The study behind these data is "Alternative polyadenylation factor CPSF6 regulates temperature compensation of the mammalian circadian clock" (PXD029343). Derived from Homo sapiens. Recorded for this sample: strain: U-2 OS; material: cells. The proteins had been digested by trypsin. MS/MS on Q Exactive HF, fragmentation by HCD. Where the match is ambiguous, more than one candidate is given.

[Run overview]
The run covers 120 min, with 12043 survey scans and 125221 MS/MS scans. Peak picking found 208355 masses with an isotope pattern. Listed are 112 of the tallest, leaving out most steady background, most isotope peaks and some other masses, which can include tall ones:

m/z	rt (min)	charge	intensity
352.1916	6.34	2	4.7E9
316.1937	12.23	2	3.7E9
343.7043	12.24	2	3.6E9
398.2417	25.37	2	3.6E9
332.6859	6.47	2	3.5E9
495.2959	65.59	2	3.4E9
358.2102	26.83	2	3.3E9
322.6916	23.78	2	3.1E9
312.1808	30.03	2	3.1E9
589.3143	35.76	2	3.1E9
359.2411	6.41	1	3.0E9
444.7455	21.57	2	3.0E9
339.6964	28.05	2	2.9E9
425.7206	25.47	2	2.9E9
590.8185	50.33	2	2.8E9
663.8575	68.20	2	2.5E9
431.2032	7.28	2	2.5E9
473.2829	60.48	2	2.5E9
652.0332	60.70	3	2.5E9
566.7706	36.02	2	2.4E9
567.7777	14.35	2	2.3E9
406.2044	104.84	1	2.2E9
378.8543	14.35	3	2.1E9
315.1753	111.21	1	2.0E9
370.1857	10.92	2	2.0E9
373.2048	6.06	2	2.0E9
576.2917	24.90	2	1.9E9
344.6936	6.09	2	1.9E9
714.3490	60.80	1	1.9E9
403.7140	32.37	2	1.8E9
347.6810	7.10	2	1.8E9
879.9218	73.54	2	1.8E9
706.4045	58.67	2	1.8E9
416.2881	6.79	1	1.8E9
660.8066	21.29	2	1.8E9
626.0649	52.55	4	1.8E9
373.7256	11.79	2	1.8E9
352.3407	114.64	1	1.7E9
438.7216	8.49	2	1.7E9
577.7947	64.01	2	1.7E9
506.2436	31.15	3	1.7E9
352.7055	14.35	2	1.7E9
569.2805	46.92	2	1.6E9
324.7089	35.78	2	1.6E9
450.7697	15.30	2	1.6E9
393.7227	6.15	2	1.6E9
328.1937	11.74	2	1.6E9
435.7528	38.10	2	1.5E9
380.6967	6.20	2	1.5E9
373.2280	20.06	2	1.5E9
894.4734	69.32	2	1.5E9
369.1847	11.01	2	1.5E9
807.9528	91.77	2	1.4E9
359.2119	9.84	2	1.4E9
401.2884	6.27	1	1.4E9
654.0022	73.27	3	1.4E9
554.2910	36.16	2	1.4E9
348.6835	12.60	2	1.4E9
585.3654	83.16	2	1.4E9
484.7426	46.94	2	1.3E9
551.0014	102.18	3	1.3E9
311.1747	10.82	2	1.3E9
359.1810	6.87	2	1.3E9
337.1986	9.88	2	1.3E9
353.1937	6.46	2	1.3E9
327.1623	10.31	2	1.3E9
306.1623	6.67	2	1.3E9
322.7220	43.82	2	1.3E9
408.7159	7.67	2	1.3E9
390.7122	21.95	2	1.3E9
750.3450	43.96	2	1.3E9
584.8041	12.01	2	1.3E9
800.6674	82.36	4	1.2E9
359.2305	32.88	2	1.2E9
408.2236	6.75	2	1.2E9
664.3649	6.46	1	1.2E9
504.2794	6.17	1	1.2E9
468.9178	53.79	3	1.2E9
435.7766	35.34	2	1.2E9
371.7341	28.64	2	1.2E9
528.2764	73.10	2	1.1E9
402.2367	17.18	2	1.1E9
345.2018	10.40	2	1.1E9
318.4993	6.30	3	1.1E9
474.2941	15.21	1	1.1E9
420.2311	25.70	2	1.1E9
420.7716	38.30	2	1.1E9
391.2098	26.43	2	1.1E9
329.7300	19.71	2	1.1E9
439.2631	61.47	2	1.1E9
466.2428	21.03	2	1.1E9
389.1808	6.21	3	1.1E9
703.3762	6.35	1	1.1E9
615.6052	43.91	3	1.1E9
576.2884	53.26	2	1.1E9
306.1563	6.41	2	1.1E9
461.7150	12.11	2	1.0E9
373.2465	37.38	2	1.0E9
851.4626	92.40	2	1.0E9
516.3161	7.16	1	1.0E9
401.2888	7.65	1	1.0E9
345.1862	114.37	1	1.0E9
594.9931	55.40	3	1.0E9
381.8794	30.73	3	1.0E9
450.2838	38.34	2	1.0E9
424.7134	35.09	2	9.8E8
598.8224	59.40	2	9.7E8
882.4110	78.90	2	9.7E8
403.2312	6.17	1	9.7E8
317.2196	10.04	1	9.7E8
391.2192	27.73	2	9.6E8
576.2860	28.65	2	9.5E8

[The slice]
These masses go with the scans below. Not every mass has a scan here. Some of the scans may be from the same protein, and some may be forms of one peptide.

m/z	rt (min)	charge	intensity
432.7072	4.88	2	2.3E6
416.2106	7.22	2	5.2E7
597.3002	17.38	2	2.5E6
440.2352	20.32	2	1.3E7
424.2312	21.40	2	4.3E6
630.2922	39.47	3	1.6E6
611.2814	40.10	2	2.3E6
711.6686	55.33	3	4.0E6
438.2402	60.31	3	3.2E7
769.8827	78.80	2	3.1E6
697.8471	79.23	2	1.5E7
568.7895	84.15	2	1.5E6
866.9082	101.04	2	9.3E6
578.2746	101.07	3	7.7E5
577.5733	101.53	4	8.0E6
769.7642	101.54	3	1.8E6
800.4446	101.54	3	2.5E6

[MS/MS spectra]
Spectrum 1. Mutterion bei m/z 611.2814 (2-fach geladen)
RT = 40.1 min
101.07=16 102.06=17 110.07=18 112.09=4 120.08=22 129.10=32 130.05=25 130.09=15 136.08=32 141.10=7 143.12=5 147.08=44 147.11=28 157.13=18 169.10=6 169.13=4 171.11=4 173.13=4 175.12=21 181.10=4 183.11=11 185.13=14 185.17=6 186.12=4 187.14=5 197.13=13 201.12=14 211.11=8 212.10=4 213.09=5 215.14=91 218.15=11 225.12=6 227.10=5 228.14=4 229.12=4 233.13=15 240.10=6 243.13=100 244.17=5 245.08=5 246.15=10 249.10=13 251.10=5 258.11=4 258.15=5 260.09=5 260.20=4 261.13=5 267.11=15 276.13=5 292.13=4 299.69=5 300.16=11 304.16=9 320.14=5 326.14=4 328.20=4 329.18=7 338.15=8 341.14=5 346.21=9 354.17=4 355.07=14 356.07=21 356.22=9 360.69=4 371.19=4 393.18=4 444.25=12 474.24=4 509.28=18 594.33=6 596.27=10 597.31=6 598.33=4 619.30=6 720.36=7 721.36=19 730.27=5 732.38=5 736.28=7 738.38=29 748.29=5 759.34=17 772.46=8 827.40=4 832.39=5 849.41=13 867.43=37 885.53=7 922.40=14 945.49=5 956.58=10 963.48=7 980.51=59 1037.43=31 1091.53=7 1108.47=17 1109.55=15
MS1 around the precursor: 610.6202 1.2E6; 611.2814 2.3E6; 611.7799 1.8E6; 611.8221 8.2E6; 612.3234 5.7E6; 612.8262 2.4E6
Putative peptide: IADYYYEER
Certainty: very strong, 99%
From: Nucleoporin NUP188 (NUP188, Q5SRE5)
Fragment matches: 102.06 [imm. E] | 112.09 [imm. R-NH3] | 136.08 [imm. Y] | 157.13 [a2] | 175.12 [y1] | 185.13 [b2] | 300.16 [b3] | 304.16 [y2] | 596.27 [y4] | 759.34 [y5] | 922.40 [y6] | 1037.43 [y7] | 1108.47 [y8]

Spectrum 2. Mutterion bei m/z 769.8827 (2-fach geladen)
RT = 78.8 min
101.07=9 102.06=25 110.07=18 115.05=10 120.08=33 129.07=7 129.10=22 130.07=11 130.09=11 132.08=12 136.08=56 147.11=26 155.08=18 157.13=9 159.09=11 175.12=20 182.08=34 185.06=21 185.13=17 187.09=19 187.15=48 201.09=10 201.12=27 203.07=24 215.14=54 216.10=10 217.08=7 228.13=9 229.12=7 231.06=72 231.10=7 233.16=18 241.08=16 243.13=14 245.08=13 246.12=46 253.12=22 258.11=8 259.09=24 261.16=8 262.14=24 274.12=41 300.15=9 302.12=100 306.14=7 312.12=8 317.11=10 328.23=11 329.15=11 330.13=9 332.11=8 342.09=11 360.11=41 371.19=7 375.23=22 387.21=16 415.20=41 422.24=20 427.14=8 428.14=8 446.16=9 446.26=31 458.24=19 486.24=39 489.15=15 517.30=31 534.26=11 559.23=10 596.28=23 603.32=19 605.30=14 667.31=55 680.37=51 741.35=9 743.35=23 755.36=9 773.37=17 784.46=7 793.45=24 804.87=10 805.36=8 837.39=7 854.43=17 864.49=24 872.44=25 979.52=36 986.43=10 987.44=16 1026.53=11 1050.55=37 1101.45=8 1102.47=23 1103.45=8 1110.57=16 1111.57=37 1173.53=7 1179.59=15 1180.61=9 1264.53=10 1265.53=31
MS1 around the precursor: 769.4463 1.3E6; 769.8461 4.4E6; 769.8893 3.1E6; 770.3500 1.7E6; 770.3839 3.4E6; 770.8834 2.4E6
Putative peptide: TILESNDVPGM(+15.99)LAY
Certainty: strong, 90%
Other possibilities: TILESNDVP(+15.99)GMLAY - very weak, 5%
The doubt is over which residue is modified.
From: 26S proteasome non-ATPase regulatory subunit 1 (PSMD1, Q99460)
Fragment matches, assuming the first: 102.06 [imm. E] | 136.08 [imm. Y] | 182.08 [y1] | 187.15 [a2] | 215.14 [b2] | 253.12 [y2] | 328.23 [b3] | 603.32 [y6-CH4SO] | 667.31 [y6] | 755.36 [b7-H2O] | 773.37 [b7] | 854.43 [b8-H2O] | 872.44 [b8] | 1026.53 [b10] | 1173.53 [b11]

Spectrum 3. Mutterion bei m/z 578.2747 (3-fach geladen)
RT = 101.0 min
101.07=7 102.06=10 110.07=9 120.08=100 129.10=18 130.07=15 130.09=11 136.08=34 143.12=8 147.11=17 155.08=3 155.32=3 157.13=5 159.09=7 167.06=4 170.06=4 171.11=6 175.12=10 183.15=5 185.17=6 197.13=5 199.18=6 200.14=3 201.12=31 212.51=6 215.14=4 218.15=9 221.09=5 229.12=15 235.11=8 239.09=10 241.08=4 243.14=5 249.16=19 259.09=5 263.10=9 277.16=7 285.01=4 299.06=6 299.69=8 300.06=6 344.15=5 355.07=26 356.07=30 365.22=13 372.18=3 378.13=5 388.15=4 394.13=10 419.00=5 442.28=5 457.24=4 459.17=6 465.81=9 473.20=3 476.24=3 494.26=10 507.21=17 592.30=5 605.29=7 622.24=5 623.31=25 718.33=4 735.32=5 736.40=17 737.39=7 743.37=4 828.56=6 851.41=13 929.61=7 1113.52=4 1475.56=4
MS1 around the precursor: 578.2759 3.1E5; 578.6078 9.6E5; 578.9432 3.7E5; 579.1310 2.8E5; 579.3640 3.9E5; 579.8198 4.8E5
Putative peptide: LYDDIDFDIEEFAK
Certainty: very strong, 99%
From: Cytosolic non-specific dipeptidase (CNDP2, Q96KP4)
Fragment matches: 102.06 [imm. E] | 120.08 [imm. F] | 129.10 [y1-H2O] | 130.09 [y1-NH3] | 136.08 [imm. Y] | 147.11 [y1] | 200.14 [y2-H2O] | 201.12 [y2-NH3] | 215.14 [internal IE-CO] | 218.15 [y2] | 229.12 [internal DI] | 235.11 [internal DF-CO] | 241.08 [internal EE-H2O] | 243.14 [internal IE] | 249.16 [a2] | 259.09 [internal EE] | 263.10 [internal DF] | 277.16 [b2] | 344.15 [internal DDI] | 365.22 [y3] | 372.18 [internal IEE] | 378.13 [internal DFD] | 394.13 [internal YDD] | 459.17 [internal DDID] | 494.26 [y4] | 507.21 [b4] | 605.29 [y5-H2O] | 623.31 [y5] | 735.32 [b6] | 736.40 [y6] | 851.41 [y7] | 1113.52 [y9]

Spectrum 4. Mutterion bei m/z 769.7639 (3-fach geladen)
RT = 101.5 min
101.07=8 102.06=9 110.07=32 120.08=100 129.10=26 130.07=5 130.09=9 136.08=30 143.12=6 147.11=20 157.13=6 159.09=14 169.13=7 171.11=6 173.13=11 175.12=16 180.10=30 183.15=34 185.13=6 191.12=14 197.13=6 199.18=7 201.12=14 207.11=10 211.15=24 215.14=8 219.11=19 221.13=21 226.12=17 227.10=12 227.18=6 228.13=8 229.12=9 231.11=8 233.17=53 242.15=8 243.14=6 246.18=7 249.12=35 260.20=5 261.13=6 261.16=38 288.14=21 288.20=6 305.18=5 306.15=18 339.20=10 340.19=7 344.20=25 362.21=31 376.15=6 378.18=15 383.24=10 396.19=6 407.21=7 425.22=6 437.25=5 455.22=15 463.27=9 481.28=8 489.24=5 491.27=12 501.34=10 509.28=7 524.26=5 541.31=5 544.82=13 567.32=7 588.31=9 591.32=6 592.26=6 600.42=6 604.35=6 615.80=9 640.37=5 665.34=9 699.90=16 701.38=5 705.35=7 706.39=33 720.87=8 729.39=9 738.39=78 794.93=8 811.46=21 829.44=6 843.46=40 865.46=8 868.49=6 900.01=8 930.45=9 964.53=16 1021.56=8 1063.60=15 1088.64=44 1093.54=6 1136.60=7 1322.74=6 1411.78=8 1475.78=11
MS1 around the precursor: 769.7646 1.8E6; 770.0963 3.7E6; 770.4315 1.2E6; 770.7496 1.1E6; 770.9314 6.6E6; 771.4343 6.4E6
Putative peptide: LFTFLPLPEIDHIM(+15.99)QLHVK
Certainty: very strong, 99%
From: Tyrosine--tRNA ligase, mitochondrial (YARS2, Q9Y2Z4)
Fragment matches: 101.07 [imm. Q] | 102.06 [imm. E] | 110.07 [imm. H] | 120.08 [imm. F] | 129.10 [y1-H2O] | 130.09 [y1-NH3] | 147.11 [y1] | 233.17 [a2] | 246.18 [y2] | 261.16 [b2] | 340.19 [internal LPE] | 344.20 [b3-H2O] | 362.21 [b3] | 378.18 [internal FTF-H2O] | 383.24 [y3] | 396.19 [internal FTF] | 437.25 [internal PLPE] | 455.22 [internal PEID] | 481.28 [a4] | 491.27 [b4-H2O] | 509.28 [b4] | 604.35 [b5-H2O] | 706.39 [y12-CH4SO²⁺] | 729.39 [y12-H2O²⁺] | 738.39 [y12²⁺] | 794.93 [y13²⁺] | 811.46 [y14-CH4SO²⁺] | 843.46 [y14²⁺] | 900.01 [y15²⁺] | 964.53 [y16-H2O²⁺] | 1021.56 [y8] | 1136.60 [y9] | 1411.78 [y12-CH4SO] | 1475.78 [y12]

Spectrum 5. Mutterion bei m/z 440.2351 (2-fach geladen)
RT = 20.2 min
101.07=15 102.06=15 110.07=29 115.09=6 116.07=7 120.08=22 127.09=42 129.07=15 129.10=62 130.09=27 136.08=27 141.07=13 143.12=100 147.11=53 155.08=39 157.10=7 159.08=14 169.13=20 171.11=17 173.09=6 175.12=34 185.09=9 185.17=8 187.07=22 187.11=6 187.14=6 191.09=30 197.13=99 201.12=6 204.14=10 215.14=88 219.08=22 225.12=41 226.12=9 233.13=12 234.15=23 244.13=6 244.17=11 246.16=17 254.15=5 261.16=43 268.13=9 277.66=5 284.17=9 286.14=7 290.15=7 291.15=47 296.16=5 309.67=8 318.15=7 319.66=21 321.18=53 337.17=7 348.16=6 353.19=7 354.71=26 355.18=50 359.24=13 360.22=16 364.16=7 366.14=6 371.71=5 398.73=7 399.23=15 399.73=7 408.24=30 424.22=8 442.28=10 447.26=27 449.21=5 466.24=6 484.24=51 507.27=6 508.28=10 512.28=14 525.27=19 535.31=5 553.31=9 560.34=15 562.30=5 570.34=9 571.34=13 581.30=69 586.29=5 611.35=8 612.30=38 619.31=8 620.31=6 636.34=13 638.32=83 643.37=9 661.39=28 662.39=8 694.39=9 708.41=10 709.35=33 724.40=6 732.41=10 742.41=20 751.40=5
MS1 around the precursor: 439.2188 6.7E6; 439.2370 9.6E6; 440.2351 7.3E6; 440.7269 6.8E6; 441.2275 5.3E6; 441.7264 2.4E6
Putative peptide: M(+15.99)ATLSVGGK
Certainty: very strong, 99%
From: Large ribosomal subunit protein uL3m (MRPL3, P09001)
Fragment matches: 129.10 [y1-H2O] | 130.09 [y1-NH3] | 147.11 [y1] | 155.08 [b2-CH4SO] | 187.11 [y2-NH3] | 191.09 [a2] | 204.14 [y2] | 219.08 [b2] | 244.13 [y3-NH3] | 261.16 [y3] | 360.22 [y4] | 408.24 [precursor-CH4SO²⁺] | 447.26 [y5] | 560.34 [y6] | 619.31 [b6] | 643.37 [y7-H2O] | 661.39 [y7]

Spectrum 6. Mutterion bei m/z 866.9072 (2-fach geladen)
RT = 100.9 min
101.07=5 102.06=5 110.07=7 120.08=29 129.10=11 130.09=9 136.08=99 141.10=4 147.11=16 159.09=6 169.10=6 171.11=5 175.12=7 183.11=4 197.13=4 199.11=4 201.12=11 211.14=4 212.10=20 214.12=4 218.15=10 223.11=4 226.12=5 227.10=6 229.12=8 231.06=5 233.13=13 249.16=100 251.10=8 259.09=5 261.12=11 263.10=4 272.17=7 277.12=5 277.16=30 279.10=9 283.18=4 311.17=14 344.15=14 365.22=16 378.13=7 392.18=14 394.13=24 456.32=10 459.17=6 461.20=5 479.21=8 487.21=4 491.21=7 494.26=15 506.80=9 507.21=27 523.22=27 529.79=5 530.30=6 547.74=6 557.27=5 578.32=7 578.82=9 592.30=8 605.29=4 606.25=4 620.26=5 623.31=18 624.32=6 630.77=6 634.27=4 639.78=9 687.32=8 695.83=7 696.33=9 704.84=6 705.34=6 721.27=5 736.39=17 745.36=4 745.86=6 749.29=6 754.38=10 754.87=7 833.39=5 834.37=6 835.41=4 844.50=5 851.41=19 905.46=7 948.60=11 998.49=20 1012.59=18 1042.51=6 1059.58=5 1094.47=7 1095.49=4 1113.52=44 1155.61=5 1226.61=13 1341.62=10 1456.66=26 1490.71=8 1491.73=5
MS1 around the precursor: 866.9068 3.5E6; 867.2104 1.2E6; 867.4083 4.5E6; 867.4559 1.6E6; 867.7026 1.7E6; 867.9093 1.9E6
Same neutral mass as scan 3, in a different charge state and at about the same time. Shared peaks include scan 3's y1, y2, y3, y4, y5, y6, y7 and y9.
Putative peptide: LYDDIDFDIEEFAK
Certainty: very strong, 99%
From: Cytosolic non-specific dipeptidase (CNDP2, Q96KP4)
Fragment matches: 102.06 [imm. E] | 120.08 [imm. F] | 129.10 [y1-H2O] | 130.09 [y1-NH3] | 136.08 [imm. Y] | 147.11 [y1] | 201.12 [y2-NH3] | 218.15 [y2] | 229.12 [internal DI] | 231.06 [internal DD] | 249.16 [a2] | 251.10 [internal YD-CO] | 259.09 [internal EE] | 263.10 [internal DF] | 277.12 [internal EF] | 277.16 [b2] | 279.10 [internal YD] | 344.15 [internal DDI] | 365.22 [y3] | 378.13 [internal DFD] | 392.18 [b3] | 394.13 [internal YDD] | 459.17 [internal DDID] | 479.21 [a4] | 487.21 [internal DIEE] | 491.21 [internal DIDF] | 494.26 [y4] | 507.21 [b4] | 605.29 [y5-H2O] | 623.31 [y5] | 736.39 [y6] | 851.41 [y7] | 998.49 [y8] | 1113.52 [y9] | 1226.61 [y10] | 1341.62 [y11] | 1456.66 [y12]

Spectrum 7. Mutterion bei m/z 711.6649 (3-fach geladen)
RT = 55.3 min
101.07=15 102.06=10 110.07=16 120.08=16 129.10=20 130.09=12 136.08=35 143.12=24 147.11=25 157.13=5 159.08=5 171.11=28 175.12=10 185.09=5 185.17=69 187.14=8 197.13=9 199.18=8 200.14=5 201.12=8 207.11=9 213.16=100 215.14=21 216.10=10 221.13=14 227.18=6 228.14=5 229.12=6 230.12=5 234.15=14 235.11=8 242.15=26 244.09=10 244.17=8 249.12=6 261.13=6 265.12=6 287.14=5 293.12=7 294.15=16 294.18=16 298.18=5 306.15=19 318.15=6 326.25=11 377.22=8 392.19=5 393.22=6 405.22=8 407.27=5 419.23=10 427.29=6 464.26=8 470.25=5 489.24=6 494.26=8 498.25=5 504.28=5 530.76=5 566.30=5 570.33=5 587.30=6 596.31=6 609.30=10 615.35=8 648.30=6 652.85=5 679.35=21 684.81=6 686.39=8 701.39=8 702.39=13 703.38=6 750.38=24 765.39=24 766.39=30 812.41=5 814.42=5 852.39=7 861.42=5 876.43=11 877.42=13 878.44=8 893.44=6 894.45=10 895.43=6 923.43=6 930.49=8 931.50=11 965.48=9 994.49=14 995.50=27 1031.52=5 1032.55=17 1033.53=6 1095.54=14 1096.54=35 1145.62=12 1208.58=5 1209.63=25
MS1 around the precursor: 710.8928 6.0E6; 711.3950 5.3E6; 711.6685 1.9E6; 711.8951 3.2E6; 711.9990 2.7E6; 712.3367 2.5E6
Putative peptide: GLAYVEYENESQASQAVM(+15.99)K
Certainty: very strong, 99%
From: Spliceosome associated factor 3, U4/U6 recycling protein (SART3, Q15020)
Fragment matches: 101.07 [imm. Q] | 102.06 [imm. E] | 129.10 [y1-H2O] | 130.09 [y1-NH3] | 136.08 [imm. Y] | 143.12 [a2] | 147.11 [y1] | 171.11 [b2] | 242.15 [b3] | 287.14 [internal SQA] | 294.15 [y2] | 318.15 [internal AVM(+15.99)] | 377.22 [a4] | 393.22 [y3] | 405.22 [b4] | 504.28 [b5] | 615.35 [y6-CH4SO] | 679.35 [y6] | 686.39 [y7-CH4SO] | 750.38 [y7] | 861.42 [y8-NH3] | 878.44 [y8] | 965.48 [y9]

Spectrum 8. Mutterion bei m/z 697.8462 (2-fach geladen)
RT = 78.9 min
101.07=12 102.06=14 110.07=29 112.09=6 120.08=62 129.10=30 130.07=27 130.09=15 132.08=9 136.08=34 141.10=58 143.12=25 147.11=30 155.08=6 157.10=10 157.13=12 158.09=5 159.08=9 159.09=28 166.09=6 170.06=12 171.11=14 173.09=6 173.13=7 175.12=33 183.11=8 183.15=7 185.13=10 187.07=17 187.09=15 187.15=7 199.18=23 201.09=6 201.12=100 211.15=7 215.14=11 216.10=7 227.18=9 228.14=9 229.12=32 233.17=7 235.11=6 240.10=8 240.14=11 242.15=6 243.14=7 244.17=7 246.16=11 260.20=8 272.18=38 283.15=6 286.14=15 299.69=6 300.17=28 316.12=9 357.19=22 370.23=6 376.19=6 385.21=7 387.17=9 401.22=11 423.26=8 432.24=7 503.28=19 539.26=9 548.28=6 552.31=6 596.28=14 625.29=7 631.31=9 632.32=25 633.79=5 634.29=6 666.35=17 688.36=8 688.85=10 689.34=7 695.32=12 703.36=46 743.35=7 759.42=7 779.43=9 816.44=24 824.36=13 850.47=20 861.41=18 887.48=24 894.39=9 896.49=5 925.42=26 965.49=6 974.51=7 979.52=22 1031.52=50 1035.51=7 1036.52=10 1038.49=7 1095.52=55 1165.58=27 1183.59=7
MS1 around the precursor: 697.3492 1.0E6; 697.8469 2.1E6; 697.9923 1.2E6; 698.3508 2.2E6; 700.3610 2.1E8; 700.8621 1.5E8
Putative peptide: LWGLTEM(+15.99)FPER
Certainty: very strong, 98%
From: Mitochondrial import receptor subunit TOM22 homolog (TOMM22, Q9NS69)
Fragment matches: 102.06 [imm. E] | 112.09 [imm. R-NH3] | 120.08 [imm. F] | 158.09 [y1-NH3] | 159.09 [imm. W] | 175.12 [y1] | 272.18 [a2] | 300.17 [b2] | 357.19 [b3] | 401.22 [y3] | 539.26 [y9-H2O²⁺] | 548.28 [y4] | 688.85 [precursor-H2O²⁺] | 689.34 [precursor-NH3²⁺] | 695.32 [y5] | 824.36 [y6] | 861.41 [y7-CH4SO] | 925.42 [y7] | 1031.52 [y9-CH4SO] | 1038.49 [y8] | 1095.52 [y9]

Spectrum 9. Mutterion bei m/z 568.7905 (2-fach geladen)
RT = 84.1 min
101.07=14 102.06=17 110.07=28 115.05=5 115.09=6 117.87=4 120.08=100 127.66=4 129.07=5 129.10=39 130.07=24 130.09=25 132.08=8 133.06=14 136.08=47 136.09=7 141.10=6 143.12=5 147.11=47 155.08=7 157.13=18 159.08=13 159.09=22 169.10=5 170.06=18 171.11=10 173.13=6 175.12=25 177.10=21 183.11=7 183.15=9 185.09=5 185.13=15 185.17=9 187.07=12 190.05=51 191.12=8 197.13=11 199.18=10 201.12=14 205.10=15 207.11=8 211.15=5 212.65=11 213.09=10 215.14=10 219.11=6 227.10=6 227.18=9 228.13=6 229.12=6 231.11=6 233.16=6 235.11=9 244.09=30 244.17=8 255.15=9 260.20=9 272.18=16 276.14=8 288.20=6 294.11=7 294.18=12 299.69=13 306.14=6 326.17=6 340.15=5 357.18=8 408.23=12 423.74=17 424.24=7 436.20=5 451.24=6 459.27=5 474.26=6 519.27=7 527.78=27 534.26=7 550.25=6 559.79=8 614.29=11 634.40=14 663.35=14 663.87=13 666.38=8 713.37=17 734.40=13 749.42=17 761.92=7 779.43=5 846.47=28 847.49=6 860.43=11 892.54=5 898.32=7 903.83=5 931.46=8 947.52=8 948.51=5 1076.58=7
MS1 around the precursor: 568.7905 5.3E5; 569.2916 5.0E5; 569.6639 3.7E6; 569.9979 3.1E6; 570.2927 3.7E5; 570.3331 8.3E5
Putative peptide: (+42.01)-M(+15.99)TPDLLNFK
Certainty: very strong, 99%
From: a variant or close relative of TRIO and F-actin-binding protein (TRIOBP, Q9H2D6)
Fragment matches: 120.08 [imm. F] | 129.10 [y1-H2O] | 130.09 [y1-NH3] | 147.11 [y1] | 190.05 [b1] | 227.10 [b2-CH4SO] | 294.18 [y2] | 326.17 [internal PDL] | 408.23 [y3] | 423.74 [y7²⁺] | 474.26 [y8²⁺] | 559.79 [precursor-H2O²⁺] | 634.40 [y5] | 749.42 [y6] | 846.47 [y7] | 947.52 [y8]

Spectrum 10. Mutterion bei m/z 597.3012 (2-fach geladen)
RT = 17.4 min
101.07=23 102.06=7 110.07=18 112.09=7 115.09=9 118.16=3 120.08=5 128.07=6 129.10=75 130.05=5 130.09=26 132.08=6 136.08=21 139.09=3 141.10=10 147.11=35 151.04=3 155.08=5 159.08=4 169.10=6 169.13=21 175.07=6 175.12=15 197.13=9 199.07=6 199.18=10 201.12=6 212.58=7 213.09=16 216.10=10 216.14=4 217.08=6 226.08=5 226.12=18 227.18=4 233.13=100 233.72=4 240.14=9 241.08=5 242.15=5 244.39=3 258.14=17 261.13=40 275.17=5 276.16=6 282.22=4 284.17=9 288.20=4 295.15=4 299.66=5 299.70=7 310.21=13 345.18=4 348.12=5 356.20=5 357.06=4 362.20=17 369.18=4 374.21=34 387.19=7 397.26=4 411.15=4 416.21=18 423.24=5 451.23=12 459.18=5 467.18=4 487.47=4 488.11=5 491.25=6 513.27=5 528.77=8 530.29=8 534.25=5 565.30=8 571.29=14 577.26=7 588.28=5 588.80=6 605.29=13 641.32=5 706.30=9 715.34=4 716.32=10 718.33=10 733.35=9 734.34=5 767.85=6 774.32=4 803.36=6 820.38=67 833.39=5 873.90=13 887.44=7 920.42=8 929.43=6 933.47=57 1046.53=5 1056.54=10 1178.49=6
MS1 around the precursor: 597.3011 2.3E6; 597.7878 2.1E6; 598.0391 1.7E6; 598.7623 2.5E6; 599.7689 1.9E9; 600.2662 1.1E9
Putative peptide: M(+15.99)LLSQNESQK
Certainty: very strong, 99%
From: UPF0711 protein C18orf21 (C18orf21, Q32NC0)
Fragment matches: 101.07 [imm. Q] | 102.06 [imm. E] | 129.10 [y1-H2O] | 130.09 [y1-NH3] | 147.11 [y1] | 197.13 [b2-CH4SO] | 199.07 [internal ES-H2O] | 199.18 [internal LL-CO] | 201.12 [internal LS] | 216.10 [internal SQ] | 217.08 [internal ES] | 227.18 [internal LL] | 233.13 [a2] | 258.14 [y2-NH3] | 261.13 [b2] | 275.17 [y2] | 310.21 [b3-CH4SO] | 345.18 [y3-NH3] | 356.20 [b3-H2O] | 362.20 [y3] | 374.21 [b3] | 459.18 [internal SQNE] | 491.25 [y4] | 565.30 [precursor-CH4SO²⁺] | 571.29 [b5-H2O] | 605.29 [y5] | 715.34 [y6-H2O] | 716.32 [y6-NH3] | 733.35 [y6] | 803.36 [y7-NH3] | 820.38 [y7] | 933.47 [y8]

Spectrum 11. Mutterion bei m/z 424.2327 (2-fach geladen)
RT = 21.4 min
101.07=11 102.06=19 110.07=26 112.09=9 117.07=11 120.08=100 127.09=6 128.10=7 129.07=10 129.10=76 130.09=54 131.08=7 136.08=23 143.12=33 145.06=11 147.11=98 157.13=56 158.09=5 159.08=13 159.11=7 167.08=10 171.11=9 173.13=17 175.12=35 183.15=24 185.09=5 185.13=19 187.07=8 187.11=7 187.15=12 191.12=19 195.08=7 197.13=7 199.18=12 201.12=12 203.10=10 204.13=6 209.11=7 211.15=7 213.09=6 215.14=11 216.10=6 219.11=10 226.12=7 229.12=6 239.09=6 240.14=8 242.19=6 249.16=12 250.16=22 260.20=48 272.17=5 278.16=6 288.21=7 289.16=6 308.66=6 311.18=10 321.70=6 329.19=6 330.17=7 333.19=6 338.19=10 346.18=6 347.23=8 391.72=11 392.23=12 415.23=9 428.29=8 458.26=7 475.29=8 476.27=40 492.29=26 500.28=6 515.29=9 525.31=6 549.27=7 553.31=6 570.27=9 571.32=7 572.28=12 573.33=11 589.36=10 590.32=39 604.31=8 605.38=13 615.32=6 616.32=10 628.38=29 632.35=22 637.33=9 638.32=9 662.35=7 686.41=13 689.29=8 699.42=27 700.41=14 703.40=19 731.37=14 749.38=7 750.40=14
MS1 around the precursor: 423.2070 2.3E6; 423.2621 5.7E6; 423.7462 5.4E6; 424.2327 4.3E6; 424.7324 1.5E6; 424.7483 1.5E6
Putative peptide: GSLDQSLK
Certainty: very strong, 99%
From: Nucleoporin NUP188 (NUP188, Q5SRE5)
Fragment matches: 101.07 [imm. Q] | 117.07 [a2] | 129.10 [y1-H2O] | 130.09 [y1-NH3] | 145.06 [b2] | 147.11 [y1] | 240.14 [b3-H2O] | 242.19 [y2-H2O] | 260.20 [y2] | 347.23 [y3] | 415.23 [precursor-H2O²⁺] | 458.26 [y4-NH3] | 475.29 [y4] | 590.32 [y5] | 703.40 [y6]

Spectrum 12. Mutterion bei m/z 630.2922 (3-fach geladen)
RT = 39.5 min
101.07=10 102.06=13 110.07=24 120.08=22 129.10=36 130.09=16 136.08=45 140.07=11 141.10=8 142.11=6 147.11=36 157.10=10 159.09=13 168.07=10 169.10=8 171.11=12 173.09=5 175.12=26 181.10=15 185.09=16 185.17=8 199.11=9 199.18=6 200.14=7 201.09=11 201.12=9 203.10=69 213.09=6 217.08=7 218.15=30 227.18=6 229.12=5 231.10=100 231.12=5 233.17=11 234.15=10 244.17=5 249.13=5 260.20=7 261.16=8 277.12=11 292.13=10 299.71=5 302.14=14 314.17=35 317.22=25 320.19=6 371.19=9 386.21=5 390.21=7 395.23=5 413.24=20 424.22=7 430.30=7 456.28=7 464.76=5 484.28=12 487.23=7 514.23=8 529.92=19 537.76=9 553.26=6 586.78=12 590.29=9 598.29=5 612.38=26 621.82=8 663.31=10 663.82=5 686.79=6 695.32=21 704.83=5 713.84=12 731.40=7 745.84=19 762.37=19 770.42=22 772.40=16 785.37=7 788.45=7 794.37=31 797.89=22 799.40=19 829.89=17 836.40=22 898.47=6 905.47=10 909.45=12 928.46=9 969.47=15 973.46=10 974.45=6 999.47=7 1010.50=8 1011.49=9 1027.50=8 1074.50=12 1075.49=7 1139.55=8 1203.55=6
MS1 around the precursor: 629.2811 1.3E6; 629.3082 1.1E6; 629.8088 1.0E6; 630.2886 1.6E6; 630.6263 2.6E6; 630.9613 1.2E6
Putative peptide: TEAPTWETHGNLM(+15.99)TER
Certainty: very strong, 99%
From: Nucleoporin NUP188 (NUP188, Q5SRE5)
Fragment matches: 102.06 [imm. E] | 110.07 [imm. H] | 159.09 [imm. W] | 175.12 [y1] | 203.10 [a2] | 213.09 [b2-H2O] | 231.10 [b2] | 302.14 [b3] | 487.23 [y8²⁺] | 514.23 [internal PTWE] | 529.92 [y13³⁺] | 537.76 [y9²⁺] | 663.31 [y11-CH4SO²⁺] | 695.32 [y11²⁺] | 713.84 [y12-CH4SO²⁺] | 745.84 [y12²⁺] | 762.37 [y13-CH4SO²⁺] | 772.40 [y7-CH4SO] | 785.37 [y13-H2O²⁺] | 794.37 [y13²⁺] | 797.89 [y14-CH4SO²⁺] | 829.89 [y14²⁺] | 836.40 [y7] | 909.45 [y8-CH4SO] | 973.46 [y8] | 1010.50 [y9-CH4SO] | 1074.50 [y9] | 1139.55 [y10-CH4SO] | 1203.55 [y10]

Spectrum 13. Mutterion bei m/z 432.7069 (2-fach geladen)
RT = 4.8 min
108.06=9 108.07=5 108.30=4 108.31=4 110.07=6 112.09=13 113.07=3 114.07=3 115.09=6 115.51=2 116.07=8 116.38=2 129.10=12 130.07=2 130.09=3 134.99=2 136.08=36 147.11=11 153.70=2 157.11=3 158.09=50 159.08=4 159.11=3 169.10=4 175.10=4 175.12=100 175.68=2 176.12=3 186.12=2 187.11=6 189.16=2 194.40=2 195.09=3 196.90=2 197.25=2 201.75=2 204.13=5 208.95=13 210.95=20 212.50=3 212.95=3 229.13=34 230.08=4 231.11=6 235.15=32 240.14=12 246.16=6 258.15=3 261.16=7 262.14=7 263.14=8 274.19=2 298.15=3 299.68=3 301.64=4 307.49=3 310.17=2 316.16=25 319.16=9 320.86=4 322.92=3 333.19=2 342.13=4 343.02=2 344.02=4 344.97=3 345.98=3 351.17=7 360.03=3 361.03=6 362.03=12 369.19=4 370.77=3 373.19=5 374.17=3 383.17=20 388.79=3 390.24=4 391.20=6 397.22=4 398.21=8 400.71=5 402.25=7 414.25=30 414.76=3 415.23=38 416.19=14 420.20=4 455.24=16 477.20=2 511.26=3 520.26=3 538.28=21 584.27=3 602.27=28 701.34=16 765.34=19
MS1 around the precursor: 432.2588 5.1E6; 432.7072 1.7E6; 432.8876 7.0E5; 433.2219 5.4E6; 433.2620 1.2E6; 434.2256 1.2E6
Putative peptide: VYM(+15.99)GHGGK
Certainty: very strong, 99%
From: Cytosolic non-specific dipeptidase (CNDP2, Q96KP4)
Fragment matches: 110.07 [imm. H] | 129.10 [y1-H2O] | 130.09 [y1-NH3] | 136.08 [imm. Y] | 147.11 [y1] | 186.12 [y2-H2O] | 187.11 [y2-NH3] | 204.13 [y2] | 235.15 [a2] | 261.16 [y3] | 263.14 [b2] | 301.64 [y6²⁺] | 342.13 [internal M(+15.99)GH] | 351.17 [y7-CH4SO²⁺] | 383.17 [y7²⁺] | 398.21 [y4] | 400.71 [precursor-CH4SO²⁺] | 455.24 [y5] | 538.28 [y6-CH4SO] | 602.27 [y6] | 701.34 [y7-CH4SO] | 765.34 [y7]

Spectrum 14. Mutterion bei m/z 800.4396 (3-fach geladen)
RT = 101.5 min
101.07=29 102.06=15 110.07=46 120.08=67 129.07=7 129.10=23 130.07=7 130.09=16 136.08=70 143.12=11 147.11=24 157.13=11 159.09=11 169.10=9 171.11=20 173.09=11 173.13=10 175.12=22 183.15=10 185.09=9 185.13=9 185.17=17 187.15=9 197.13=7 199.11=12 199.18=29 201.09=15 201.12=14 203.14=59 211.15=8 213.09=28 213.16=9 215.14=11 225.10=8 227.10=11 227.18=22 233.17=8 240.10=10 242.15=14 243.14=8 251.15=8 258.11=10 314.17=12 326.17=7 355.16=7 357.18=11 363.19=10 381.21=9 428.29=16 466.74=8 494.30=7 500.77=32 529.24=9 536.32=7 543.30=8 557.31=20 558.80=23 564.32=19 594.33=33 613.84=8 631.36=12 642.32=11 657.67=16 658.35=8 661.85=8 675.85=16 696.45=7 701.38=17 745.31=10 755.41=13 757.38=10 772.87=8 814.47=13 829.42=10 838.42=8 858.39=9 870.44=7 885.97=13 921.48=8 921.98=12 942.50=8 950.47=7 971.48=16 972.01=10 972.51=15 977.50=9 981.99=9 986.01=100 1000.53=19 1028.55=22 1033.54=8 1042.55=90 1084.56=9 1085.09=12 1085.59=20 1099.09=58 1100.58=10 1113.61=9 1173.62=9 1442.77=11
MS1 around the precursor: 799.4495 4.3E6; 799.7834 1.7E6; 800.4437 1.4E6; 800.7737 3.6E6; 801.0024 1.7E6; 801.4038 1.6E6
Putative peptide: AEIIHHLADLLTDQRDEILLA
Certainty: very strong, 99%
From: Delta-1-pyrroline-5-carboxylate synthase (ALDH18A1, P54886)
Fragment matches: 101.07 [imm. Q] | 102.06 [imm. E] | 110.07 [imm. H] | 173.09 [a2] | 185.13 [y2-H2O] | 201.09 [b2] | 203.14 [y2] | 314.17 [b3] | 500.77 [b9²⁺] | 529.24 [internal QRDE] | 536.32 [a5] | 557.31 [b10²⁺] | 564.32 [b5] | 701.38 [b6] | 814.47 [b7] | 921.48 [b16²⁺] | 921.98 [b16²⁺ iso1] | 986.01 [b17²⁺] | 1000.53 [b9] | 1033.54 [b18-H2O²⁺] | 1042.55 [b18²⁺] | 1099.09 [b19²⁺] | 1113.61 [b10] | 1173.62 [y10] | 1442.77 [b13]

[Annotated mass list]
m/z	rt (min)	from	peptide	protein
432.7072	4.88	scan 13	VYM(+15.99)GHGGK	CNDP2
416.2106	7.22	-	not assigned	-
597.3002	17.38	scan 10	M(+15.99)LLSQNESQK	C18orf21
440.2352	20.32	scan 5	M(+15.99)ATLSVGGK	MRPL3
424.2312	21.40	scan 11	GSLDQSLK	NUP188
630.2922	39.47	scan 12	TEAPTWETHGNLM(+15.99)TER	NUP188
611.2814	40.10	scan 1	IADYYYEER	NUP188
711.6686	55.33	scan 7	GLAYVEYENESQASQAVM(+15.99)K	SART3
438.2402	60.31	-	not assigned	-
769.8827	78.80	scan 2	TILESNDVPGM(+15.99)LAY (site uncertain)	PSMD1
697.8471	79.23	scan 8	LWGLTEM(+15.99)FPER	TOMM22
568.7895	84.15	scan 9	(+42.01)-M(+15.99)TPDLLNFK	a variant or close relative of TRIOBP
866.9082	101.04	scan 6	LYDDIDFDIEEFAK	CNDP2
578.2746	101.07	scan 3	LYDDIDFDIEEFAK	CNDP2
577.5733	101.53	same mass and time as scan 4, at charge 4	LFTFLPLPEIDHIM(+15.99)QLHVK	YARS2
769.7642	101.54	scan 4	LFTFLPLPEIDHIM(+15.99)QLHVK	YARS2
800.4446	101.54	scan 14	AEIIHHLADLLTDQRDEILLA	ALDH18A1

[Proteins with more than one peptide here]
- Scans 1, 11 and 12: 3 peptides of Nucleoporin NUP188 (NUP188, Q5SRE5). These scans cover residues 125-133, 183-198 and 1053-1060 of its 1749 residues.
- Scans 3, 6 and 13: 2 peptides of Cytosolic non-specific dipeptidase (CNDP2, Q96KP4). These scans cover residues 276-289 and 376-383 of its 475 residues.